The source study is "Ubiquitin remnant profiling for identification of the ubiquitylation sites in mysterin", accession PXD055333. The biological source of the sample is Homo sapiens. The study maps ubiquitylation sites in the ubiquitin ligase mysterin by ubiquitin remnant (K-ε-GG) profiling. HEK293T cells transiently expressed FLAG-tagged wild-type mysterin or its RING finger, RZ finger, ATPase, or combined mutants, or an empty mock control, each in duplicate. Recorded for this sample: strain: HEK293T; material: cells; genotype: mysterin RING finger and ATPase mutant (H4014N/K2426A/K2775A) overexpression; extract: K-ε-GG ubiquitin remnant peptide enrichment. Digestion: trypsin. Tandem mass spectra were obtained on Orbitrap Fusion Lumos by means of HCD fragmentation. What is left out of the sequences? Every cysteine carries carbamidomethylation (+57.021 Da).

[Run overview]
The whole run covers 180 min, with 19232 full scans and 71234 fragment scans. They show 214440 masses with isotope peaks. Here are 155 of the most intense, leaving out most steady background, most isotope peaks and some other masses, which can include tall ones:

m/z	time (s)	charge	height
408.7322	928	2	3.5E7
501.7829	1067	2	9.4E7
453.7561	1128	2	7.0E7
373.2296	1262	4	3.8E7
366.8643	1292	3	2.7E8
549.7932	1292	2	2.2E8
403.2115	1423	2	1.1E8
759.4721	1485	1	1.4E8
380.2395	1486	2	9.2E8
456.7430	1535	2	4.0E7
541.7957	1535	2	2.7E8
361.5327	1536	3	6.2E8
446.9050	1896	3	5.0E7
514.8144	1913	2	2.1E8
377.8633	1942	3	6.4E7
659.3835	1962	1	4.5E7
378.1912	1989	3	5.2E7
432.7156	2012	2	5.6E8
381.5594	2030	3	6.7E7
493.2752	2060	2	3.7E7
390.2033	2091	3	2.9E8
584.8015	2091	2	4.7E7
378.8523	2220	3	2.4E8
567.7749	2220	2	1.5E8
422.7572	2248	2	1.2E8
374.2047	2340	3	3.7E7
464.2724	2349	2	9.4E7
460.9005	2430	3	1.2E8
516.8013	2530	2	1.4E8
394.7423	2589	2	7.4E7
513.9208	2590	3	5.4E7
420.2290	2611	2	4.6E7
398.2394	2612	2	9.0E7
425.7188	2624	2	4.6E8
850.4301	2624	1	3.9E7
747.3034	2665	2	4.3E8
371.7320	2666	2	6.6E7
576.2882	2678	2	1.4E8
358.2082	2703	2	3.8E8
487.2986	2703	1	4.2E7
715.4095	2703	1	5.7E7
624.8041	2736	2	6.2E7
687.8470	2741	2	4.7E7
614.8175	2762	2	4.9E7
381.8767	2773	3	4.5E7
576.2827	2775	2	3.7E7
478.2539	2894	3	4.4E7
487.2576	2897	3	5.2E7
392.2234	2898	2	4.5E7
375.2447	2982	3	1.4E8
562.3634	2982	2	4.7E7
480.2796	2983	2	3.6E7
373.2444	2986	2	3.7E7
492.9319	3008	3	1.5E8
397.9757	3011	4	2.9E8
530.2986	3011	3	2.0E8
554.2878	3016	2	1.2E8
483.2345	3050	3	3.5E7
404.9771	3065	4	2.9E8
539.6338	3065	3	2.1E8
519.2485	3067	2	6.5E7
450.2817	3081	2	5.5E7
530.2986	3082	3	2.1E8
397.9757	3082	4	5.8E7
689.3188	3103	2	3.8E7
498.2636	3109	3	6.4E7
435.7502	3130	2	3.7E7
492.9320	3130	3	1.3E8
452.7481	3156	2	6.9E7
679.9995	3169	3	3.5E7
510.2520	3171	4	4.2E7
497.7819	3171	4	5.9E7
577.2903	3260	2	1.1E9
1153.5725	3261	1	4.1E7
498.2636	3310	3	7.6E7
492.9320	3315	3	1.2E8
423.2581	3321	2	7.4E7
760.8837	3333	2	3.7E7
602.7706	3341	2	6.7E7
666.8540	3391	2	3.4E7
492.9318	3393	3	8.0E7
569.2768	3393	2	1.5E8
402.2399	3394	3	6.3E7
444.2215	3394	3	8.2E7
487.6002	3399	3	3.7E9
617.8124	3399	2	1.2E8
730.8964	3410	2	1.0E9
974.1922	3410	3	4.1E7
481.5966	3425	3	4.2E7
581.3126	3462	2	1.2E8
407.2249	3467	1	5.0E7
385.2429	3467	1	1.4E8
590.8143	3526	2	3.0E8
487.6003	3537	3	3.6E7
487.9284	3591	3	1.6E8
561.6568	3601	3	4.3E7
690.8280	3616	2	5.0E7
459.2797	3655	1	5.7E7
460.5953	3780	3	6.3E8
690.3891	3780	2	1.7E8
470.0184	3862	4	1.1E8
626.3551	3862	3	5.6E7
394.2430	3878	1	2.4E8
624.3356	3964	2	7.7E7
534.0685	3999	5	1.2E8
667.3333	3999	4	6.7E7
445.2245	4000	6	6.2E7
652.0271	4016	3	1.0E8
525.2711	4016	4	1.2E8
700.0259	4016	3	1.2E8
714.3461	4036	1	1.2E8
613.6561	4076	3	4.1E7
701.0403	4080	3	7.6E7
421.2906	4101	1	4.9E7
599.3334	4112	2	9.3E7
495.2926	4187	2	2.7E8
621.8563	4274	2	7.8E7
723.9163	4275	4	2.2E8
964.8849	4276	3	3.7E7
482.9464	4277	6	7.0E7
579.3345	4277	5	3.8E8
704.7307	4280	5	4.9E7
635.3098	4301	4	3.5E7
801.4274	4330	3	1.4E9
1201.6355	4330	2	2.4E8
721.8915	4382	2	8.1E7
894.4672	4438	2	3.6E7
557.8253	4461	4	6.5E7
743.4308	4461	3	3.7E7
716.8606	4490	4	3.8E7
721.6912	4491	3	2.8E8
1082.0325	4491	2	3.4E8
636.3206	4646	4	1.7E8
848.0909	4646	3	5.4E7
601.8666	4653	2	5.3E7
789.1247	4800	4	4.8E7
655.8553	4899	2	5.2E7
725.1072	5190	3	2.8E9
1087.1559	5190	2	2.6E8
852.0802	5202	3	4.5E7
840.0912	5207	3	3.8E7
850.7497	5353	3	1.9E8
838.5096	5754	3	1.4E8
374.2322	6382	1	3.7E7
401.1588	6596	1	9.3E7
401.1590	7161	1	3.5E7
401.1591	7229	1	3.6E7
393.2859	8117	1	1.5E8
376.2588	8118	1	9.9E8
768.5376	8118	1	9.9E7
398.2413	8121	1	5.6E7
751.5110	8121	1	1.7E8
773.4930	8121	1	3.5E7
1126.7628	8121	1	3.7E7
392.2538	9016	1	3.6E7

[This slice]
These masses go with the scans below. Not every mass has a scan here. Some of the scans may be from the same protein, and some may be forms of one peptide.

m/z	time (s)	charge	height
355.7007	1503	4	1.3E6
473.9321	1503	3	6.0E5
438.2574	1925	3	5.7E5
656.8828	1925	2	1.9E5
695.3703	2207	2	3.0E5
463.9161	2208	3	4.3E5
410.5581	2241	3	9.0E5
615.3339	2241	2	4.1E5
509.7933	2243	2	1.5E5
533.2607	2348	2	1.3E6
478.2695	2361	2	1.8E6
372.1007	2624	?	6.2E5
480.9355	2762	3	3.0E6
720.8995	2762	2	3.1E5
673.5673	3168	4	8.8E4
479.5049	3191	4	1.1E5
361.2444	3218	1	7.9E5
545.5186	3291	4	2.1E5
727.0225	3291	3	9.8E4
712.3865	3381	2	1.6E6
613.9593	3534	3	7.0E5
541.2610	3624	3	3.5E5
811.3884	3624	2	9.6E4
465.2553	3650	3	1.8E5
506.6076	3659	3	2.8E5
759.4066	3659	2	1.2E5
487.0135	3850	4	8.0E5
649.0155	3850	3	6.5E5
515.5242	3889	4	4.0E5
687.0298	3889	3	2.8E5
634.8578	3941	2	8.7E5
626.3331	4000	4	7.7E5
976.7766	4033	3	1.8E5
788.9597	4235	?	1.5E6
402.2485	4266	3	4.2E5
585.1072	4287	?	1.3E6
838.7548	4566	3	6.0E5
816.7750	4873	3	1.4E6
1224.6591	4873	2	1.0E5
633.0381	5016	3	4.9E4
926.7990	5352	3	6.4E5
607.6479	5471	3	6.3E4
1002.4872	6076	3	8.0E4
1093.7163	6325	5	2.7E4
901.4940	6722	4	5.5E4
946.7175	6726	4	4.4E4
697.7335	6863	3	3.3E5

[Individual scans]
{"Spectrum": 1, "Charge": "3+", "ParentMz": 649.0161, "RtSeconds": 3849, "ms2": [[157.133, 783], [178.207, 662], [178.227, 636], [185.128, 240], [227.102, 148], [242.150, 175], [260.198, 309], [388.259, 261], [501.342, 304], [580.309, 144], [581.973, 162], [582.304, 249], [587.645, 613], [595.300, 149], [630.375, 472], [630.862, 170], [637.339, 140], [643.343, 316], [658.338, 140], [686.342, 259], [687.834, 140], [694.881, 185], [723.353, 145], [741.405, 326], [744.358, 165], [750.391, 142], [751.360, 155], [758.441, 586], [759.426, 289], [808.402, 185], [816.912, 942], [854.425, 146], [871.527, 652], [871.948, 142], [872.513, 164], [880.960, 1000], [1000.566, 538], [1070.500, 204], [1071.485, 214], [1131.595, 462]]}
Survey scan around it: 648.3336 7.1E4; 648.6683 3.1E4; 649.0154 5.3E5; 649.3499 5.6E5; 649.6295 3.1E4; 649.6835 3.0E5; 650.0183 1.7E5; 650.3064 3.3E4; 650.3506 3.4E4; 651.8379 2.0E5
Proposed peptide: ALKDEEKMELQEIQLK
ID confidence: 99%
Explained peaks: 260.20 = y2; 388.26 = y3; 501.34 = y4; 630.38 = y5; 758.44 = y6; 871.53 = y7; 1000.57 = y8; 1131.60 = y9; 694.88 = y11^2; 816.91 = y13^2; 880.96 = y14^2; 587.65 = y14^3; 185.13 = b2; 686.34 = b6; 658.34 = b11^2; 741.41 = y6-NH3; 750.39 = y12-H2O^2; 808.40 = y13-NH3^2; 871.95 = y14-H2O^2; 157.13 = a2; 643.34 = parent-NH3^3; 242.15 = int LQ

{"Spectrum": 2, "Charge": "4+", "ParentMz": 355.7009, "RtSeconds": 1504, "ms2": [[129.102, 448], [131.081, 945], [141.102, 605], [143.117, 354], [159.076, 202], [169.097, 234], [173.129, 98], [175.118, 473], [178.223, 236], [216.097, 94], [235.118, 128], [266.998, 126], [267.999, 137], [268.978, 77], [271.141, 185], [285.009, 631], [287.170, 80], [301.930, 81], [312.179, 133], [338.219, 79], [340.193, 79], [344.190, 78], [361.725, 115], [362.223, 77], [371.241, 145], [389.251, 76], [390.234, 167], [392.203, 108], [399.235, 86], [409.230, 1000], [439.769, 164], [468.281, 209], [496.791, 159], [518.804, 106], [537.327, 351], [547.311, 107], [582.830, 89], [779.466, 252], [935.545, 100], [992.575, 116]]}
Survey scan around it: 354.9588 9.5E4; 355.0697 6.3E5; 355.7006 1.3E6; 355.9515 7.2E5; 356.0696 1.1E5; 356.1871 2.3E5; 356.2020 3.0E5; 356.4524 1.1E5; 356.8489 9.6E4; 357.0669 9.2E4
Proposed peptide: SAPATGGVK[+114.0429]KPHR
ID confidence: 95%
Explained peaks: 175.12 = y1; 312.18 = y2; 409.23 = y3; 537.33 = y4; 779.47 = y5; 390.23 = y5^2; 439.77 = y6^2; 935.55 = y7; 468.28 = y7^2; 992.58 = y8; 496.79 = y8^2; 547.31 = y9^2; 582.83 = y10^2; 159.08 = b2; 392.20 = y3-NH3; 131.08 = a2; 141.10 = int AP-CO; 169.10 = int AP; 216.10 = int TGG; 235.12 = int PH; 371.24 = int K[+114.0429]K; 399.24 = int GVK[+114.0429]

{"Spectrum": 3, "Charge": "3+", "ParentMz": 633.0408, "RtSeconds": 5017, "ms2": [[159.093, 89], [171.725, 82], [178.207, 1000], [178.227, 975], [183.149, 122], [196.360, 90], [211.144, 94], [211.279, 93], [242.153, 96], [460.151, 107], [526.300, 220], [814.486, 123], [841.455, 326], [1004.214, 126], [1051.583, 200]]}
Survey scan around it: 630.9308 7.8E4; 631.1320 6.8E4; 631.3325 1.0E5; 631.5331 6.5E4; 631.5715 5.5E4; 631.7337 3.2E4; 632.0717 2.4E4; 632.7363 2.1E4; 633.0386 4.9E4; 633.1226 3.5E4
Proposed peptide: LK[+114.0429]VVKYPLHAIMEIK at M+1
ID confidence: 15%
Other candidates: LKVVK[+114.0429]YPLHAIMEIK at M+1 (confidence 15%); something unlisted (confidence 70%)
The peaks do not settle the modification site.
Explained peaks, assuming the first: 841.46 = y7; 1051.58 = y9; 526.30 = y9^2

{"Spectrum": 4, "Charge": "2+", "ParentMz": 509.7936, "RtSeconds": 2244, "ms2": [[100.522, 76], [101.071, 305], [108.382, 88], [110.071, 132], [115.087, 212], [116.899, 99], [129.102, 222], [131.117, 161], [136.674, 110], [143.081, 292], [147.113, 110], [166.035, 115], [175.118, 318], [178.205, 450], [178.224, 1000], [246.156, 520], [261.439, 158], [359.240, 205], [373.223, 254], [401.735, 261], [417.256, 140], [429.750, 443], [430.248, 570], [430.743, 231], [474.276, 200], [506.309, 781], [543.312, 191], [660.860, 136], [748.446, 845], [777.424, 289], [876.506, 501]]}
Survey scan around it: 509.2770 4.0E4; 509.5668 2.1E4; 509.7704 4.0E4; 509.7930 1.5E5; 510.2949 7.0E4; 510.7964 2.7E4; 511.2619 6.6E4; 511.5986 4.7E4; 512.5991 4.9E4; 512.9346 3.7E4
Proposed peptide: AAQK[+114.0429]FLAR
ID confidence: 99%
Explained peaks: 175.12 = y1; 246.16 = y2; 359.24 = y3; 506.31 = y4; 748.45 = y5; 876.51 = y6; 474.28 = y7^2; 143.08 = b2; 430.25 = y6-NH3^2; 115.09 = a2; 101.07 = immonium Q

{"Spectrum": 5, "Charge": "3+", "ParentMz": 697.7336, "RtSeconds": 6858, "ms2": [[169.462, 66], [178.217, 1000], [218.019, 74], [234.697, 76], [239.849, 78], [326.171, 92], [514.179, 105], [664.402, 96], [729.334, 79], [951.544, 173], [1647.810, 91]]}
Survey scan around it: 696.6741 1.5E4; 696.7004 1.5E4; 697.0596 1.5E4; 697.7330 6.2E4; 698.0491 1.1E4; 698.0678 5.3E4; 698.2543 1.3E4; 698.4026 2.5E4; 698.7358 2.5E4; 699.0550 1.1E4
Proposed peptide: DPIIAK[+114.0429]QLFSSLFSGILK
ID confidence: 60%
Other candidates: something unlisted (confidence 40%)
Explained peaks: 664.40 = y6; 951.54 = y9; 326.17 = b3

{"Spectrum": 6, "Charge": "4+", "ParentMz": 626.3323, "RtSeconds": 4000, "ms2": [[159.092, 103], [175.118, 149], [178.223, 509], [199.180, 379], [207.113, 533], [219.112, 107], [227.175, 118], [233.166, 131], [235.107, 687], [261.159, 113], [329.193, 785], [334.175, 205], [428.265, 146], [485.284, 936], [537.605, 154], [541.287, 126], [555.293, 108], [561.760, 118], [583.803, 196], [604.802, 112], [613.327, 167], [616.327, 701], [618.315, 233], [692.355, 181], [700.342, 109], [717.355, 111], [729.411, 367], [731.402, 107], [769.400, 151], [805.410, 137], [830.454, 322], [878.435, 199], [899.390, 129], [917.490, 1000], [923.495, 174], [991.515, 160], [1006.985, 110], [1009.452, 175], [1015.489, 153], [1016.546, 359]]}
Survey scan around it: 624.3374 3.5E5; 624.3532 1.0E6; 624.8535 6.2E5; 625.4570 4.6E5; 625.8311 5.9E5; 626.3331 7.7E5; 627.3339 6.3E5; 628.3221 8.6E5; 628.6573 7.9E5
Proposed peptide: none found
A peptide near this m/z would explain some peaks: AYVSTLMGVPGR, charge 2, m/z 625.83; its peaks: 175.12 = y1; 235.11 = b2; 329.19 = y3; 334.18 = b3; 428.27 = y4; 485.28 = y5; 616.33 = y6; 729.41 = y7; 830.45 = y8; 917.49 = y9

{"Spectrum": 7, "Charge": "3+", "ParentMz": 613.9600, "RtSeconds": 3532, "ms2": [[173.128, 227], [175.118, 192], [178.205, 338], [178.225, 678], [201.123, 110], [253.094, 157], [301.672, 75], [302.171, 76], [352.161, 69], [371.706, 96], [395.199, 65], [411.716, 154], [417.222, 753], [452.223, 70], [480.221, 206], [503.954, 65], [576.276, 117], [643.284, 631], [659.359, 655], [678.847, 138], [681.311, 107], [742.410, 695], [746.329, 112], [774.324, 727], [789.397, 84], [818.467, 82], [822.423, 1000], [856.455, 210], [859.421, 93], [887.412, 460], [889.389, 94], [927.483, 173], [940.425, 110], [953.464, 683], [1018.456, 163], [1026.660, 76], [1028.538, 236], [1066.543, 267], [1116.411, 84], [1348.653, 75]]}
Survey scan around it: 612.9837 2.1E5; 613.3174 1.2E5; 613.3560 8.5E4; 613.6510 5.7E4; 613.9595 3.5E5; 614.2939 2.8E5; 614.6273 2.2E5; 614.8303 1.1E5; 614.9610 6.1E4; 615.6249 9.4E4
Proposed peptide: HDVGAYMLMYK[+114.0429]GANR
ID confidence: 99%
Explained peaks: 175.12 = y1; 417.22 = y4; 659.36 = y5; 822.42 = y6; 411.72 = y6^2; 953.46 = y7; 1066.54 = y8; 253.09 = b2; 352.16 = b3; 480.22 = b5; 643.28 = b6; 774.32 = b7; 887.41 = b8; 1018.46 = b9; 452.22 = a5; 746.33 = a7

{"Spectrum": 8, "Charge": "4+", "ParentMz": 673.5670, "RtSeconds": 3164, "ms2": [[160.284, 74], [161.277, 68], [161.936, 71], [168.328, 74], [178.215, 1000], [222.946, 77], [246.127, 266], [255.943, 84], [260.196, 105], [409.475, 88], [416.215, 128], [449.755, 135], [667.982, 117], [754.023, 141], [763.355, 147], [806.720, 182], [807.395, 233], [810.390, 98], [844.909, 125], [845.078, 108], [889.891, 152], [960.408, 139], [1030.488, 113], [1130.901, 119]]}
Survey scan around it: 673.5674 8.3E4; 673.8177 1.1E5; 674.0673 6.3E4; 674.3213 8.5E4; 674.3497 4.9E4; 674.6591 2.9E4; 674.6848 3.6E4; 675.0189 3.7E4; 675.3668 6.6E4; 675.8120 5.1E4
Proposed peptide: CLSAAEEK[+114.0429]YSQKEDKYEEEIK
ID confidence: 75%
Other candidates: CLSAAEEKYSQK[+114.0429]EDKYEEEIK (confidence 5%); CLSAAEEKYSQKEDK[+114.0429]YEEEIK (confidence 5%)
The peaks do not settle the modification site.
Explained peaks, assuming the first: 260.20 = y2; 810.39 = y6; 844.91 = y13^2; 1030.49 = y15^2; 754.02 = y17^3; 806.72 = y19^3; 246.13 = a2

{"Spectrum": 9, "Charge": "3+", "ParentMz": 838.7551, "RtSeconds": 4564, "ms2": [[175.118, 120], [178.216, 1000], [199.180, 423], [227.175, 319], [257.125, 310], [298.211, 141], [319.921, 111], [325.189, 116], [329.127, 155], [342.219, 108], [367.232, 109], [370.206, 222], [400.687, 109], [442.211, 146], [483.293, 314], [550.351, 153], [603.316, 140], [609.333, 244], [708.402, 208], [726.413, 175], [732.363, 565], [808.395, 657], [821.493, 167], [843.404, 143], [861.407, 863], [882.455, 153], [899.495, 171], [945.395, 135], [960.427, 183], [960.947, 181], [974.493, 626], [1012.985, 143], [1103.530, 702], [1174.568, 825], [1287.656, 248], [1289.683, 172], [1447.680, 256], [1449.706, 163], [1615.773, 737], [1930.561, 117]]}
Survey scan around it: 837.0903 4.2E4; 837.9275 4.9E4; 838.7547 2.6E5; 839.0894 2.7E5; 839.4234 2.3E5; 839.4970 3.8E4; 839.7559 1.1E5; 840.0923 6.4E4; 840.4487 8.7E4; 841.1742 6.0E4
Proposed peptide: IIANALSSEPACLAEIEEDK[+114.0429]AR
ID confidence: 99%
Explained peaks: 175.12 = y1; 603.32 = y4; 732.36 = y5; 861.41 = y6; 974.49 = y7; 1103.53 = y8; 1174.57 = y9; 1287.66 = y10; 1447.68 = y11; 1615.77 = y13; 808.40 = y13^2; 227.18 = b2; 298.21 = b3; 483.29 = b5; 899.50 = b9; 843.40 = y6-H2O; 882.46 = b9-NH3; 199.18 = a2; 257.13 = int ANA; 329.13 = int PAC; 370.21 = int IANA; 442.21 = int PACL

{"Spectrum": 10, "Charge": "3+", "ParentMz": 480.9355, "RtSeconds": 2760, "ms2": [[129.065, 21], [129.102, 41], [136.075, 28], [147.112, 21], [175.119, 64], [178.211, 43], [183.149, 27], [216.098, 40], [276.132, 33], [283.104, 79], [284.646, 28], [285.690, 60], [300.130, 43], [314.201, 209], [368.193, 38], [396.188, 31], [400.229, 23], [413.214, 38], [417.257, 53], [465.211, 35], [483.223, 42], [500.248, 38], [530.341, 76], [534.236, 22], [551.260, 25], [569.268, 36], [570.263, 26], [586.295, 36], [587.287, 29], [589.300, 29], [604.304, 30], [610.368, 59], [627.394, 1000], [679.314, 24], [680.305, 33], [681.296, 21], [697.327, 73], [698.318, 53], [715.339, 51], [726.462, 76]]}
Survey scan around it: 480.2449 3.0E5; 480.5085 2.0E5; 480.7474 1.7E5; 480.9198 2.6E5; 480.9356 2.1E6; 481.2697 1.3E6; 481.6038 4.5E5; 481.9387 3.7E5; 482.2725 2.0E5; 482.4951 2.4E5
Proposed peptide: QGNLSSQVPLK[+114.0429]R
ID confidence: 99%
Explained peaks: 175.12 = y1; 417.26 = y2; 530.34 = y3; 627.39 = y4; 314.20 = y4^2; 726.46 = y5; 300.13 = b3; 413.21 = b4; 500.25 = b5; 715.34 = b7; 400.23 = y2-NH3; 610.37 = y4-NH3; 283.10 = b3-NH3; 396.19 = b4-NH3; 483.22 = b5-NH3; 569.27 = b6-H2O; 697.33 = b7-H2O; 698.32 = b7-NH3; 216.10 = int SQ

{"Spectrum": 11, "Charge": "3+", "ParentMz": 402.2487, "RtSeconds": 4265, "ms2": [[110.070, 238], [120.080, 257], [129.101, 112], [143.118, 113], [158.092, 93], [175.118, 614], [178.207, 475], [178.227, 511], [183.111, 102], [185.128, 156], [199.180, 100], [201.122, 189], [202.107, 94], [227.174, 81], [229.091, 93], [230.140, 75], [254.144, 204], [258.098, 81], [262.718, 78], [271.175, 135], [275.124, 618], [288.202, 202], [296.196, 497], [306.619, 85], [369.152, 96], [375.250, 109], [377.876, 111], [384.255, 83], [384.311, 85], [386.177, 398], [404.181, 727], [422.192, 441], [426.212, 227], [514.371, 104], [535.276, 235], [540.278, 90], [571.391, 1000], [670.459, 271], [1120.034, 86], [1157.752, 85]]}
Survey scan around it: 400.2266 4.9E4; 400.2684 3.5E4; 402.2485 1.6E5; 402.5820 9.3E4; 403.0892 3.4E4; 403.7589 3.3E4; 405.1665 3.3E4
Proposed peptide: HHFLVGLLLR
ID confidence: 99%
Explained peaks: 175.12 = y1; 288.20 = y2; 514.37 = y4; 571.39 = y5; 670.46 = y6; 275.12 = b2; 422.19 = b3; 535.28 = b4; 158.09 = y1-NH3; 271.18 = y2-NH3; 384.26 = y3-NH3; 404.18 = b3-H2O; 199.18 = int LL-CO; 227.17 = int LL; 110.07 = immonium H; 120.08 = immonium F

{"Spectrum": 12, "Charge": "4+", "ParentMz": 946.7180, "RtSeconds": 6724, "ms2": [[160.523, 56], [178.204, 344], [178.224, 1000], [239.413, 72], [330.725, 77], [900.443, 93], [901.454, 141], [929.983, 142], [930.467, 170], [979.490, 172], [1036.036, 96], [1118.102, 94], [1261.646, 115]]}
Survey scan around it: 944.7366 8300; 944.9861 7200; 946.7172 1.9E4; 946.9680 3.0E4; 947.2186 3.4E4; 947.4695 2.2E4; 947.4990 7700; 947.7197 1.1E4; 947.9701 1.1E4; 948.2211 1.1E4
Proposed peptide: FQSSAVMALQEASEAYLVGLFEDTNLCAIHAK[+114.0429]R
ID confidence: 60%
Other candidates: something unlisted (confidence 40%)
Explained peaks: 901.45 = y14^2; 929.98 = y15^2; 979.49 = y16^2; 1036.04 = y17^2

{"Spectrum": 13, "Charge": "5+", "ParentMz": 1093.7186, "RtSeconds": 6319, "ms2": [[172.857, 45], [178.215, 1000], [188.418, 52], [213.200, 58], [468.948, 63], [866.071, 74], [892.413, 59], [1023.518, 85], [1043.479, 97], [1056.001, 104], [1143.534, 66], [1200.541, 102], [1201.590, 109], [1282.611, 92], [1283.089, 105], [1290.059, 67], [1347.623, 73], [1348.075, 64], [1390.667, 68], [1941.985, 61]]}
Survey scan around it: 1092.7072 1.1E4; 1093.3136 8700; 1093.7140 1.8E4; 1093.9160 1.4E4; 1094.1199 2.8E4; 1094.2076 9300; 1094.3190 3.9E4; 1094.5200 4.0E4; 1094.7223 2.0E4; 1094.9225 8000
Proposed peptide: not identified

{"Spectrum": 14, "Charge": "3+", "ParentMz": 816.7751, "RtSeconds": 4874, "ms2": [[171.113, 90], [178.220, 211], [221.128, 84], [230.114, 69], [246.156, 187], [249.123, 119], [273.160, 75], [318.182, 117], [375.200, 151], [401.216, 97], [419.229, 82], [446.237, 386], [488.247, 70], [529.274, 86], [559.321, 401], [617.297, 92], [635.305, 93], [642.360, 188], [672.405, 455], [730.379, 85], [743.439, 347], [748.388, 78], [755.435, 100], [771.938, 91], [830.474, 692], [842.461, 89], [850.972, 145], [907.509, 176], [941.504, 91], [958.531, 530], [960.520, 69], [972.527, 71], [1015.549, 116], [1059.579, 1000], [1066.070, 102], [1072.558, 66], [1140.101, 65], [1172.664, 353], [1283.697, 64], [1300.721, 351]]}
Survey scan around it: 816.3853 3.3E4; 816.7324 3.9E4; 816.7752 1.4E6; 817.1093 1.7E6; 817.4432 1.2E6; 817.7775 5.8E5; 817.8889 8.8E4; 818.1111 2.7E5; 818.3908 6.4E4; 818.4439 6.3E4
Proposed peptide: GIFTSEIGTK[+114.0429]QITQSALLAEAR
ID confidence: 99%
Explained peaks: 246.16 = y2; 375.20 = y3; 446.24 = y4; 559.32 = y5; 672.41 = y6; 743.44 = y7; 830.47 = y8; 958.53 = y9; 1059.58 = y10; 1172.66 = y11; 1300.72 = y12; 771.94 = y13^2; 850.97 = y15^2; 907.51 = y16^2; 1015.55 = y18^2; 1066.07 = y19^2; 171.11 = b2; 318.18 = b3; 419.23 = b4; 635.31 = b6; 748.39 = b7; 941.50 = y9-NH3; 1283.70 = y12-NH3; 642.36 = y12-NH3^2; 842.46 = y15-NH3^2; 401.22 = b4-H2O; 488.25 = b5-H2O; 617.30 = b6-H2O; 730.38 = b7-H2O; 221.13 = int FT-CO; 230.11 = int TQ; 249.12 = int FT; 529.27 = int GTK[+114.0429]Q

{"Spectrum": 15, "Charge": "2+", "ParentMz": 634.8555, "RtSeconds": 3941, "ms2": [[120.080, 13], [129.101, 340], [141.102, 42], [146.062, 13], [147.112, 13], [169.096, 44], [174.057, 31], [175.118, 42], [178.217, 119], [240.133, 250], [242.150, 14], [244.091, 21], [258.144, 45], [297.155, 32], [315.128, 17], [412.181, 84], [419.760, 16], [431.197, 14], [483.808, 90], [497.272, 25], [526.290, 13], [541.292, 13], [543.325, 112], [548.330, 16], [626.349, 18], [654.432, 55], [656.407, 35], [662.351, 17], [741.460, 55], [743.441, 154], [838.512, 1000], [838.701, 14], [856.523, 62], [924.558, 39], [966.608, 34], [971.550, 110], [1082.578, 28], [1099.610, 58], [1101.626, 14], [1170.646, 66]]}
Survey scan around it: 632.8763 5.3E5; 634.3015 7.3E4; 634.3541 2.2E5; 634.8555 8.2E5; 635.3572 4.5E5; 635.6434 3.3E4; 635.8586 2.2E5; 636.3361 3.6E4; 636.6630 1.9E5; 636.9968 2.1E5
Proposed peptide: no reliable match

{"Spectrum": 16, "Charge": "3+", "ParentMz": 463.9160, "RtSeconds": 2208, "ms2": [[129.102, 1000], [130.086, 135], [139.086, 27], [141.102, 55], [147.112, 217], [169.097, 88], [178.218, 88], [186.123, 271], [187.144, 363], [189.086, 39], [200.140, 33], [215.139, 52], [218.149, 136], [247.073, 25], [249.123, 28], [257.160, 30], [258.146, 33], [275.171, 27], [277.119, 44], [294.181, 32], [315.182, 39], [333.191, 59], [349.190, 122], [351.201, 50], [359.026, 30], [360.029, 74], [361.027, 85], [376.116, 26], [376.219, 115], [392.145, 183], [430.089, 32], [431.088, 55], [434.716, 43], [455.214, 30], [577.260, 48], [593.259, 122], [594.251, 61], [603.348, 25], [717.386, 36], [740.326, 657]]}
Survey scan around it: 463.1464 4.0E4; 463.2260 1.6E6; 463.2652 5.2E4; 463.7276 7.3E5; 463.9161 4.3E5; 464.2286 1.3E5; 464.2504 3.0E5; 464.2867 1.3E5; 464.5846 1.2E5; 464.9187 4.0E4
Proposed peptide: TLSEK[+114.0429]NNITQK
ID confidence: 99%
Explained peaks: 147.11 = y1; 275.17 = y2; 376.22 = y3; 603.35 = y5; 717.39 = y6; 215.14 = b2; 129.10 = y1-H2O; 130.09 = y1-NH3; 257.16 = y2-H2O; 258.15 = y2-NH3; 187.14 = a2
Looks chimeric with: GKFEDMAK, charge 2, m/z 463.23; its peaks: 186.12 = b2; 218.15 = y2; 333.19 = b3; 349.19 = y3; 577.26 = b5; 593.26 = y5; 740.33 = y6

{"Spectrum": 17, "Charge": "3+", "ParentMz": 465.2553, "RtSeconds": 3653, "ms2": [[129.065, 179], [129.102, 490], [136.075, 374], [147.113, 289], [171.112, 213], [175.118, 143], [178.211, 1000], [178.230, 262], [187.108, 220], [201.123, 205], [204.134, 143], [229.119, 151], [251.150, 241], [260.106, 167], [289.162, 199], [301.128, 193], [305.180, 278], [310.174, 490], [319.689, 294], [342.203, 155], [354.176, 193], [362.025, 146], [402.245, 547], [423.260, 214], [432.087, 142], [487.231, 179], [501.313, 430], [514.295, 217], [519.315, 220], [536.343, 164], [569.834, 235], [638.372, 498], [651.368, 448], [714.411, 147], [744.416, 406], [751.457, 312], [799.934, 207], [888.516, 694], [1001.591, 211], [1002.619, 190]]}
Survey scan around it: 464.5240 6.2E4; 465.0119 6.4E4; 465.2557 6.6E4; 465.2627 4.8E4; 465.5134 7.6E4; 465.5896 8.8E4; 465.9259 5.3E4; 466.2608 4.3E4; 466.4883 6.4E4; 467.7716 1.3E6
Proposed peptide: QK[+114.0429]VCLDIIYK
ID confidence: 99%
Explained peaks: 147.11 = y1; 310.17 = y2; 423.26 = y3; 536.34 = y4; 651.37 = y5; 129.10 = y1-H2O; 519.32 = y4-NH3; 354.18 = b2-NH3; 342.20 = int LDI; 136.08 = immonium Y
Looks chimeric with: LGAQSVYHLHIHVLGGR, charge 4, m/z 465.01; its peaks: 171.11 = b2; 175.12 = y1; 289.16 = y3; 402.25 = y4; 501.31 = y5; 638.37 = y6; 751.46 = y7; 888.52 = y8; 1001.59 = y9

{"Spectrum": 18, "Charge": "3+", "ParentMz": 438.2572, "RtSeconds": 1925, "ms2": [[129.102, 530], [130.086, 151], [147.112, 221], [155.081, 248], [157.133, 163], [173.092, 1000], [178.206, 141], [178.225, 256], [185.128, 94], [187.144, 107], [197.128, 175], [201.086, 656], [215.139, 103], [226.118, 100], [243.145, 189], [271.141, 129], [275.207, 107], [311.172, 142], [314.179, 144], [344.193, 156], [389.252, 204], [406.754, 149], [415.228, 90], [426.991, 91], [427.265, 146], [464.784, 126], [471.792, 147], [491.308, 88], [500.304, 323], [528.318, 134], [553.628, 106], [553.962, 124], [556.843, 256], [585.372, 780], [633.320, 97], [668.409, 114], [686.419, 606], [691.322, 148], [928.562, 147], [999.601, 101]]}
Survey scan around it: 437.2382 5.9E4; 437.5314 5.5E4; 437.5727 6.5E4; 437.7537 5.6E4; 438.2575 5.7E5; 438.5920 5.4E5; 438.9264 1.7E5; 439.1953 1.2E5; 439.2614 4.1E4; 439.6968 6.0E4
Proposed peptide: AELAK[+114.0429]TPVNKK
ID confidence: 99%
Explained peaks: 147.11 = y1; 275.21 = y2; 389.25 = y3; 585.37 = y5; 686.42 = y6; 928.56 = y7; 464.78 = y7^2; 999.60 = y8; 500.30 = y8^2; 556.84 = y9^2; 201.09 = b2; 314.18 = b5^2; 129.10 = y1-H2O; 130.09 = y1-NH3; 668.41 = y6-H2O; 173.09 = a2; 157.13 = int LA-CO; 185.13 = int LA; 197.13 = int PV; 243.15 = int NK; 311.17 = int PVN; 344.19 = int K[+114.0429]T; 415.23 = int AK[+114.0429]T; 427.27 = int LAK[+114.0429]; 528.32 = int LAK[+114.0429]T

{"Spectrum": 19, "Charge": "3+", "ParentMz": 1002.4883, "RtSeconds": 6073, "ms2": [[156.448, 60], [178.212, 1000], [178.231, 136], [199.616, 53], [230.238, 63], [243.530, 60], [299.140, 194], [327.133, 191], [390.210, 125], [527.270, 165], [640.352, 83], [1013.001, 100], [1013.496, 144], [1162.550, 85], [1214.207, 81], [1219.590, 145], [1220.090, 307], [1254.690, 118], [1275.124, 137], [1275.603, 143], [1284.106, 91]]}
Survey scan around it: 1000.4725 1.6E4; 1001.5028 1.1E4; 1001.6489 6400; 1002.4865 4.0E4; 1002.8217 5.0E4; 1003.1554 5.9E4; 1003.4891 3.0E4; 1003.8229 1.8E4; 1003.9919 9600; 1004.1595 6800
Proposed peptide: YYIQN[+0.9840]GIQSFMQNYSSIDVLLHQSR
ID confidence: 70%
Other candidates: YYIQNGIQSFMQN[+0.9840]YSSIDVLLHQSR (confidence 10%); something unlisted (confidence 20%)
The peaks do not settle the modification site.
Explained peaks, assuming the first: 390.21 = y3; 527.27 = y4; 640.35 = y5; 1254.69 = y11; 1013.00 = y17^2; 1219.59 = y21^2; 327.13 = b2; 1275.12 = y22-NH3^2; 299.14 = a2; 1013.50 = y17^2 M+1; 1220.09 = y21^2 M+1

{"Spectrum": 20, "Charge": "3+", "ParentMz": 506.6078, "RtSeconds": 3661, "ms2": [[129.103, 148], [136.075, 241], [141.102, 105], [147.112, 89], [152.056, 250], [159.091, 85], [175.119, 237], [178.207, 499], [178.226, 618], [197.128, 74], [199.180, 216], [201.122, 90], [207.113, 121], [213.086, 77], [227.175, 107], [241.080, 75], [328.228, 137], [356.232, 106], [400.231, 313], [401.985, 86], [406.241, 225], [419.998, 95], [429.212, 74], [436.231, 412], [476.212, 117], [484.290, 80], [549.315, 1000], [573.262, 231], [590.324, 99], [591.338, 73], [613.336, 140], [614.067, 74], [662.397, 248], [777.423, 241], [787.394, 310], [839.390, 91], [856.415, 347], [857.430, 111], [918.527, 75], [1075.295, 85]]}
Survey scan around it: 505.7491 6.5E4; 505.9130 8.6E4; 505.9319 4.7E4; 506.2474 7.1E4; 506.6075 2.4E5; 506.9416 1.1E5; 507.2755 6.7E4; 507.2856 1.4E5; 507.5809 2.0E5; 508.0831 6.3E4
Proposed peptide: K[+114.0429]IQEQDIINFR
ID confidence: 99%
Explained peaks: 175.12 = y1; 436.23 = y3; 549.32 = y4; 662.40 = y5; 777.42 = y6; 356.23 = b2; 484.29 = b3; 613.34 = b4; 856.42 = b6; 839.39 = b6-NH3; 328.23 = a2

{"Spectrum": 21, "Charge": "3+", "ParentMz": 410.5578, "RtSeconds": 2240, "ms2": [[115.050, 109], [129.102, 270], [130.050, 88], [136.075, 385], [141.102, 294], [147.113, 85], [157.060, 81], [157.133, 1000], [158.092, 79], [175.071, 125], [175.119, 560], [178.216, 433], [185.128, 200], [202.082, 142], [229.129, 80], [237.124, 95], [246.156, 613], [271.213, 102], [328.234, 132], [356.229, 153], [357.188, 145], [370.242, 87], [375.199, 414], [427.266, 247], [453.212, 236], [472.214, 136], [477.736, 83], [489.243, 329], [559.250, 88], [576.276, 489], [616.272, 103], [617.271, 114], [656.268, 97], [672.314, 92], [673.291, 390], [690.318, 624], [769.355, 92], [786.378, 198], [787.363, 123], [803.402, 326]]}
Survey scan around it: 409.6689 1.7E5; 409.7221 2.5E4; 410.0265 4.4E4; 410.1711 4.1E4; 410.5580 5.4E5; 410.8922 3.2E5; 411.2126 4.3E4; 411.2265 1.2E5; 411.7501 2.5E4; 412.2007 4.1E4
Proposed peptide: ALK[+114.0429]LNSNEAR
ID confidence: 99%
Explained peaks: 175.12 = y1; 246.16 = y2; 375.20 = y3; 489.24 = y4; 576.28 = y5; 690.32 = y6; 803.40 = y7; 185.13 = b2; 427.27 = b3; 158.09 = y1-NH3; 229.13 = y2-NH3; 357.19 = y3-H2O; 472.21 = y4-NH3; 559.25 = y5-NH3; 672.31 = y6-H2O; 673.29 = y6-NH3; 786.38 = y7-NH3; 157.13 = a2; 202.08 = int NS; 328.23 = int LK[+114.0429]-CO; 356.23 = int LK[+114.0429]

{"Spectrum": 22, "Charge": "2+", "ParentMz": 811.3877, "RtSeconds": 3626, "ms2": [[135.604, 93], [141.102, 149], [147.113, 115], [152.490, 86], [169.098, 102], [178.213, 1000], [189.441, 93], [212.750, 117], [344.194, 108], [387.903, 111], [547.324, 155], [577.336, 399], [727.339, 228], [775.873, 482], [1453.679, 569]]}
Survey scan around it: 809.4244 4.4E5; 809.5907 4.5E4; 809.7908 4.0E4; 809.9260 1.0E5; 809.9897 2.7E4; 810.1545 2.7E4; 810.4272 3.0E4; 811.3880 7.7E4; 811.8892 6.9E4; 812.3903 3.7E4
Proposed peptide: APPCEYK[+114.0429]DWLTK
ID confidence: 90%
Explained peaks: 147.11 = y1; 547.32 = y4; 1453.68 = y10; 727.34 = y10^2; 775.87 = y11^2; 169.10 = b2; 141.10 = a2

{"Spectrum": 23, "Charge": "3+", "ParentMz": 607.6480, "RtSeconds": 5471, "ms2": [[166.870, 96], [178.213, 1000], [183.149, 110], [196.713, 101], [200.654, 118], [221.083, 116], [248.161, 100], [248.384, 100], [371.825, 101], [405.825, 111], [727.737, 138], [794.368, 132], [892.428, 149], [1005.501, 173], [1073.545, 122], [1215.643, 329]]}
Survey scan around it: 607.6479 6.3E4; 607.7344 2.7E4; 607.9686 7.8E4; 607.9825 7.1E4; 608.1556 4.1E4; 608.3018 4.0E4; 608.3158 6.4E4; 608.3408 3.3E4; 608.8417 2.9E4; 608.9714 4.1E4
Proposed peptide: FDMIVPILEK[+114.0429]MQDK
ID confidence: 55%
Other candidates: something unlisted (confidence 45%)
Explained peaks: 892.43 = y6; 1005.50 = y7; 1215.64 = y9

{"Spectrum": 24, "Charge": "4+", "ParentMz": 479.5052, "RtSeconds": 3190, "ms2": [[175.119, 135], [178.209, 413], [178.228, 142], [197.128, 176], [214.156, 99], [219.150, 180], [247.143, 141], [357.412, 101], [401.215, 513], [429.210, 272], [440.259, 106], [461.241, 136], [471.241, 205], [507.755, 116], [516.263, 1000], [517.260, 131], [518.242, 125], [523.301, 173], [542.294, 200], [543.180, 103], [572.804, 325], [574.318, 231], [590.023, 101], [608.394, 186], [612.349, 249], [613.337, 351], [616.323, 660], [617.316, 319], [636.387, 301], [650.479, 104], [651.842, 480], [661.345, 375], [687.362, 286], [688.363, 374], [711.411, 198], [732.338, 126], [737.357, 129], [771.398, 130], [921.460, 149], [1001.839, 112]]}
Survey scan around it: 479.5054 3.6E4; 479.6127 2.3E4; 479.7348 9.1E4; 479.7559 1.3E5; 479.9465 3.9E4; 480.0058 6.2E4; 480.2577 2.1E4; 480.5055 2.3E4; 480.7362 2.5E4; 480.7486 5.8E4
Proposed peptide: K[+114.0429]GEIAASIATHMRPYR
ID confidence: 90%
Explained peaks: 175.12 = y1; 516.26 = y8^2; 572.80 = y9^2; 616.32 = y10^2; 651.84 = y11^2; 687.36 = y12^2; 429.21 = b3; 542.29 = b4; 613.34 = b5; 771.40 = b7; 574.32 = y4-NH3; 507.76 = y8-NH3^2; 401.22 = a3

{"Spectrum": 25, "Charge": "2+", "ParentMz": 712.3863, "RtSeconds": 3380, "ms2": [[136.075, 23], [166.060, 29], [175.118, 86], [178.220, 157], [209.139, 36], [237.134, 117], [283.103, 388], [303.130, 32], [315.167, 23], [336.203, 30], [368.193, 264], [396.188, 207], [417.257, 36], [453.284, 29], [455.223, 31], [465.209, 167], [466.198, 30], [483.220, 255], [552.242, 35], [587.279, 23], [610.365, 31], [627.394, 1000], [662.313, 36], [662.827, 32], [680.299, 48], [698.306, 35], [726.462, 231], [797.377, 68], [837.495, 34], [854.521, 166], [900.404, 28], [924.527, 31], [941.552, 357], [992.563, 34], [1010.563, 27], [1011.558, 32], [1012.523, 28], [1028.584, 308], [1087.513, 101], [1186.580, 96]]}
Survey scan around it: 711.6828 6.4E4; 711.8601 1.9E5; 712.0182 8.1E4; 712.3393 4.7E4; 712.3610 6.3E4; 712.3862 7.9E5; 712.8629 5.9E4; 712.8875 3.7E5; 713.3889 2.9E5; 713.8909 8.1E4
Compared with scan 10, the neutral mass is about 17.03 Da lighter. Shared peaks include that scan's y1, y2, y4 and y5. Moved by the same mass: scan 10's b3 to 283.10, b4 to 396.19, b5 to 483.22, b7 to 698.31.
Proposed peptide: [-17.0265]-QGNLSSQVPLK[+114.0429]R
ID confidence: 99%
Explained peaks: 175.12 = y1; 417.26 = y2; 627.39 = y4; 726.46 = y5; 854.52 = y6; 941.55 = y7; 1028.58 = y8; 283.10 = b3; 396.19 = b4; 483.22 = b5; 698.31 = b7; 797.38 = b8; 610.37 = y4-NH3; 837.50 = y6-NH3; 924.53 = y7-NH3; 1011.56 = y8-NH3; 465.21 = b5-H2O; 466.20 = b5-NH3; 552.24 = b6-H2O; 680.30 = b7-H2O; 368.19 = a4; 455.22 = a5; 303.13 = int SSQ; 315.17 = int NLS; 453.28 = int PLK[+114.0429]

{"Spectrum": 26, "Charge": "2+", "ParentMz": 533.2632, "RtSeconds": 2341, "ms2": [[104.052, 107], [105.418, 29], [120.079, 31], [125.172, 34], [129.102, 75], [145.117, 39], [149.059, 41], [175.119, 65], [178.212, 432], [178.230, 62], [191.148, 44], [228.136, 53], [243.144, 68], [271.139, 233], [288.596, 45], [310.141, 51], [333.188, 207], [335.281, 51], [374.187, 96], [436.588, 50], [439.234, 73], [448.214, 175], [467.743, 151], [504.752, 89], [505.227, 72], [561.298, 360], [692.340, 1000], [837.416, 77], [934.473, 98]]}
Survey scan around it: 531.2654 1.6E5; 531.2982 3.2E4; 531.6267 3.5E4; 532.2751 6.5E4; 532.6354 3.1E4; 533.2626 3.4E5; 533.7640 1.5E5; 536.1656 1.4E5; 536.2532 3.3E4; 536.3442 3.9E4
Proposed peptide: MK[+114.0429]MIDSAR
ID confidence: 99%
Explained peaks: 175.12 = y1; 333.19 = y3; 448.21 = y4; 561.30 = y5; 692.34 = y6; 934.47 = y7; 467.74 = y7^2; 374.19 = b2; 505.23 = b3; 104.05 = immonium M

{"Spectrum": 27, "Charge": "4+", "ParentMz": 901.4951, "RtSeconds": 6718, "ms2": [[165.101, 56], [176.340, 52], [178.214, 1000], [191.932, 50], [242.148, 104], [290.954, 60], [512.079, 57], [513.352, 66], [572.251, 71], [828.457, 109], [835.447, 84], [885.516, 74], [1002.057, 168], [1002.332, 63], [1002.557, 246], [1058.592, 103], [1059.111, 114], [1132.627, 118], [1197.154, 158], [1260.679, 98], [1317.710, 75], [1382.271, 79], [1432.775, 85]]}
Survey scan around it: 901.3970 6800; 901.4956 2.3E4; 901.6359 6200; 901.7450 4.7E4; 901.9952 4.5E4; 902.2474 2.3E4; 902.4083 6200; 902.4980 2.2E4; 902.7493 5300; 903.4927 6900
Proposed peptide: LQSVQALTEIQEFISFISK[+114.0429]QGNLSSQVPLKR
ID confidence: 55%
Other candidates: something unlisted (confidence 45%)
Explained peaks: 513.35 = y4; 828.46 = y14^2; 1002.06 = y17^2; 1058.59 = y18^2; 1260.68 = y21^2; 242.15 = b2; 1002.56 = y17^2 M+1

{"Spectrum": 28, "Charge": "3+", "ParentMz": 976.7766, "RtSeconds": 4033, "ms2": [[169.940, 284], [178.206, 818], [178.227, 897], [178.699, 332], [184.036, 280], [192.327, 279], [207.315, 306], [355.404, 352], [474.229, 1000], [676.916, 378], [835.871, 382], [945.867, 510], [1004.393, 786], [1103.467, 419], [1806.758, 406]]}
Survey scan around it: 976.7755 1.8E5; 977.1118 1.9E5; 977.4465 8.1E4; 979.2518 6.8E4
Proposed peptide: IEEK[+114.0429]LTPLPEDNSMNVDQDGDPSDR
ID confidence: 60%
Other candidates: something unlisted (confidence 40%)
Explained peaks: 474.23 = y4; 1004.39 = y9; 1103.47 = y10; 945.87 = y17^2

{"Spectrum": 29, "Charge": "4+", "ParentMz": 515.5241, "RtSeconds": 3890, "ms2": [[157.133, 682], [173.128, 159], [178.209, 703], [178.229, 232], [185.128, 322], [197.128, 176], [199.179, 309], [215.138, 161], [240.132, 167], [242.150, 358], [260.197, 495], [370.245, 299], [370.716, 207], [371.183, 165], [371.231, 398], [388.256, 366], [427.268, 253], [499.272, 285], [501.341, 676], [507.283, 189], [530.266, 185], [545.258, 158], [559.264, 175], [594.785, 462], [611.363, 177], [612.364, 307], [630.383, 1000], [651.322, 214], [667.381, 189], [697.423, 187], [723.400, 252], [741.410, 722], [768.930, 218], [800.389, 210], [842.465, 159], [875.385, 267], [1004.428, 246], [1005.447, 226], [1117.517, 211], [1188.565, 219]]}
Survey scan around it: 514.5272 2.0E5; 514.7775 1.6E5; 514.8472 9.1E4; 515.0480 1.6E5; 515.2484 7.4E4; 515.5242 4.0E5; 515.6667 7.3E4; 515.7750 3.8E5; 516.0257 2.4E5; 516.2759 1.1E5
Relative to scan 1, the neutral mass is about 114.04 Da heavier. The peaks in common include that scan's b2, y2, y3, y4 and y5. Shifted by that mass: scan 1's b6 to 800.39.
Proposed peptide: ALK[+114.0429]DEEKMELQEIQLK
ID confidence: 85%
Other candidates: ALKDEEK[+114.0429]MELQEIQLK (confidence 10%)
The peaks do not settle the modification site.
Explained peaks, assuming the first: 260.20 = y2; 388.26 = y3; 501.34 = y4; 630.38 = y5; 185.13 = b2; 427.27 = b3; 800.39 = b6; 530.27 = b8^2; 1188.57 = b9; 594.79 = b9^2; 651.32 = b10^2; 370.25 = y3-H2O; 371.23 = y3-NH3; 612.36 = y5-H2O; 741.41 = y6-NH3; 370.72 = y6-H2O^2; 157.13 = a2; 242.15 = int LQ

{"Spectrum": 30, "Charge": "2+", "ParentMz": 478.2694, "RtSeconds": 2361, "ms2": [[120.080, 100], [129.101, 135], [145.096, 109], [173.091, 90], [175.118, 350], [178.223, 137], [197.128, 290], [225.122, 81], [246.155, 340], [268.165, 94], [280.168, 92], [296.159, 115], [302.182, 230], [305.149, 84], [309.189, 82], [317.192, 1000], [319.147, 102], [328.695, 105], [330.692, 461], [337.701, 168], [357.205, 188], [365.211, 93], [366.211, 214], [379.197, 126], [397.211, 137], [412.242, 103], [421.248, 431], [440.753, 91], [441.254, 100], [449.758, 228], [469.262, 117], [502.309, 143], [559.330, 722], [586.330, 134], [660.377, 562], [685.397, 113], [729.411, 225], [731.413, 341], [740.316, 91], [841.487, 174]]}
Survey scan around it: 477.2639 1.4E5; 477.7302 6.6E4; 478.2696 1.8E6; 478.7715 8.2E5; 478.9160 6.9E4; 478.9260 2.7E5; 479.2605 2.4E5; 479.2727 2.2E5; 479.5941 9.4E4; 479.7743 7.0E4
Proposed peptide: [-17.0265]-QLATK[+114.0429]AAR
ID confidence: 99%
Explained peaks: 175.12 = y1; 246.16 = y2; 317.19 = y3; 559.33 = y4; 280.17 = y4^2; 660.38 = y5; 330.69 = y5^2; 731.41 = y6; 366.21 = y6^2; 225.12 = b2; 296.16 = b3; 397.21 = b4; 357.21 = y6-H2O^2; 379.20 = b4-H2O; 197.13 = a2; 268.17 = a3; 469.26 = parent-H2O^2; 145.10 = int AT-CO; 173.09 = int AT

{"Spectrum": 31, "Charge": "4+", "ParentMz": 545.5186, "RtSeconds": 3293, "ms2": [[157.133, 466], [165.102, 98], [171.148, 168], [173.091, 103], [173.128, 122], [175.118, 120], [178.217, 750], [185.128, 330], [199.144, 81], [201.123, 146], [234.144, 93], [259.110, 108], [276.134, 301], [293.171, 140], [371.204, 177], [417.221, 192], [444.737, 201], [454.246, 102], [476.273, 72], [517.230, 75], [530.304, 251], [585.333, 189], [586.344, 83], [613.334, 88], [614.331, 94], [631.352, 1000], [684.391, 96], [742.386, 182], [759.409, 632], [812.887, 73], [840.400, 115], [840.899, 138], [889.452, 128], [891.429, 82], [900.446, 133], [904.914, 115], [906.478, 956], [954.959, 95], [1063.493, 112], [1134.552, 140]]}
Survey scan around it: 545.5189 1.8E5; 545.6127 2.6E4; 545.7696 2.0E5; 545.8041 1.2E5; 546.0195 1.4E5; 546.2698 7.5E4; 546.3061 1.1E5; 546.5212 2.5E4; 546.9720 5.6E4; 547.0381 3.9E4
Proposed peptide: ATVVESSEK[+114.0429]AYSEAHEISK
ID confidence: 90%
Explained peaks: 234.14 = y2; 476.27 = y4; 613.33 = y5; 900.45 = y8; 1063.49 = y9; 1134.55 = y10; 840.40 = y14^2; 904.91 = y15^2; 173.09 = b2; 840.90 = y14^2 M+1
Looks chimeric with: AIFQTIQNR, charge 2, m/z 545.80; its peaks: 175.12 = y1; 185.13 = b2; 417.22 = y3; 530.30 = y4; 631.35 = y5; 759.41 = y6; 906.48 = y7

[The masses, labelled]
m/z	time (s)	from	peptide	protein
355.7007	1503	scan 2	SAPATGGVK[+114.0429]KPHR	H3C15 (or a close relative)
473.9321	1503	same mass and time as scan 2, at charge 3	SAPATGGVK[+114.0429]KPHR	H3C15 (or a close relative)
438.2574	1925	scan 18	AELAK[+114.0429]TPVNKK	PRKDC
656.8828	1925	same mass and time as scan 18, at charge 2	AELAK[+114.0429]TPVNKK	PRKDC
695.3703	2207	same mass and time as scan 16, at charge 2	TLSEK[+114.0429]NNITQK	PRKDC
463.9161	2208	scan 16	TLSEK[+114.0429]NNITQK	PRKDC
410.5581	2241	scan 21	ALK[+114.0429]LNSNEAR	PRKDC
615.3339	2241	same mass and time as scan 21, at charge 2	ALK[+114.0429]LNSNEAR	PRKDC
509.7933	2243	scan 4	AAQK[+114.0429]FLAR	BRI3BP
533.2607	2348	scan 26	MK[+114.0429]MIDSAR	PRKDC
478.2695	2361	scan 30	[-17.0265]-QLATK[+114.0429]AAR	H3C15 (or a close relative)
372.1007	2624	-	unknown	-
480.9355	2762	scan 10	QGNLSSQVPLK[+114.0429]R	PRKDC
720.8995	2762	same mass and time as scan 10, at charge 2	QGNLSSQVPLK[+114.0429]R	PRKDC
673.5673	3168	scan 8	CLSAAEEK[+114.0429]YSQKEDKYEEEIK (site uncertain)	TPM3 (or a close relative)
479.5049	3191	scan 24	K[+114.0429]GEIAASIATHMRPYR	SCO1
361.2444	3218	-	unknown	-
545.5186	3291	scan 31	ATVVESSEK[+114.0429]AYSEAHEISK	YWHAG
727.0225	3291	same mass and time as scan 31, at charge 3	ATVVESSEK[+114.0429]AYSEAHEISK	YWHAG
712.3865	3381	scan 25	[-17.0265]-QGNLSSQVPLK[+114.0429]R	PRKDC
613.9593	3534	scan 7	HDVGAYMLMYK[+114.0429]GANR	PRKDC
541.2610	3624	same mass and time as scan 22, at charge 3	APPCEYK[+114.0429]DWLTK	PRKDC
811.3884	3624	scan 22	APPCEYK[+114.0429]DWLTK	PRKDC
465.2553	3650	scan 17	QK[+114.0429]VCLDIIYK	PRKDC
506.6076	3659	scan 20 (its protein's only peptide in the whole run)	K[+114.0429]IQEQDIINFR	TOPORS (rests on one peptide)
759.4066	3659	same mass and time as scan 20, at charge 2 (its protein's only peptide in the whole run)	K[+114.0429]IQEQDIINFR	TOPORS (rests on one peptide)
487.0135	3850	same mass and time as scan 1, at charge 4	ALKDEEKMELQEIQLK	TPM3 (or a close relative)
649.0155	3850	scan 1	ALKDEEKMELQEIQLK	TPM3 (or a close relative)
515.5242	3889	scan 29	ALK[+114.0429]DEEKMELQEIQLK (site uncertain)	TPM3 (or a close relative)
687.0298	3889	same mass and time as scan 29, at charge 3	ALK[+114.0429]DEEKMELQEIQLK (site uncertain)	TPM3 (or a close relative)
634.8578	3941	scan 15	unknown	-
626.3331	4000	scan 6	unknown	-
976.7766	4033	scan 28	IEEK[+114.0429]LTPLPEDNSMNVDQDGDPSDR (uncertain)	PRKDC, if the peptide is right
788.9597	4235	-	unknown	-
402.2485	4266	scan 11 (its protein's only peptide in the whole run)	HHFLVGLLLR	DOCK11 (rests on one peptide)
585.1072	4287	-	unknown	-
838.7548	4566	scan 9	IIANALSSEPACLAEIEEDK[+114.0429]AR	PRKDC
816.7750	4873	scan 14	GIFTSEIGTK[+114.0429]QITQSALLAEAR	PRKDC
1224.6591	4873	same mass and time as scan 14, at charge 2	GIFTSEIGTK[+114.0429]QITQSALLAEAR	PRKDC
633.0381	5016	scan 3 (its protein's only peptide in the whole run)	LK[+114.0429]VVKYPLHAIMEIK at M+1 (only a guess)	WFS1, if the peptide is right (rests on one peptide)
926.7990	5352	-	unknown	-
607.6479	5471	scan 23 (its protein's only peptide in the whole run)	FDMIVPILEK[+114.0429]MQDK (uncertain)	ILK, if the peptide is right (rests on one peptide)
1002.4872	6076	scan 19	YYIQN[+0.9840]GIQSFMQNYSSIDVLLHQSR (site uncertain)	PRKDC
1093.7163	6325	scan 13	unknown	-
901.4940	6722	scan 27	LQSVQALTEIQEFISFISK[+114.0429]QGNLSSQVPLKR (uncertain)	PRKDC, if the peptide is right
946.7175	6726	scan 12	FQSSAVMALQEASEAYLVGLFEDTNLCAIHAK[+114.0429]R (uncertain)	H3C15, if the peptide is right
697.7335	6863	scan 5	DPIIAK[+114.0429]QLFSSLFSGILK (uncertain)	PRKDC, if the peptide is right

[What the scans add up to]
- Scans 1, 8 and 29: 2 peptides of Isoform 2 of Tropomyosin alpha-3 chain (TPM3, P06753-2). These scans cover residues 98-113 and 170-190 of its 248 residues. Each could also come from a close relative.
- Scans 2 and 30: 2 peptides of Histone H3.2 (H3C15, Q71DI3). These scans cover residues 20-27 and 29-41 of its 136 residues. Each could also come from a close relative. Scan 12 may belong here too.
- Scans 7, 9, 10, 14, 16, 17, 18, 19, 21, 22, 25 and 26: 11 peptides of DNA-dependent protein kinase catalytic subunit (PRKDC, P78527). These scans cover residues 2432-2441, 2825-2835, 2941-2962, 3101-3125, 3148-3159, 3240-3247, 3336-3357, 3453-3462, 3594-3604, 3834-3845 and 3850-3864 of its 4128 residues. Scans 5, 27 and 28 may belong here too.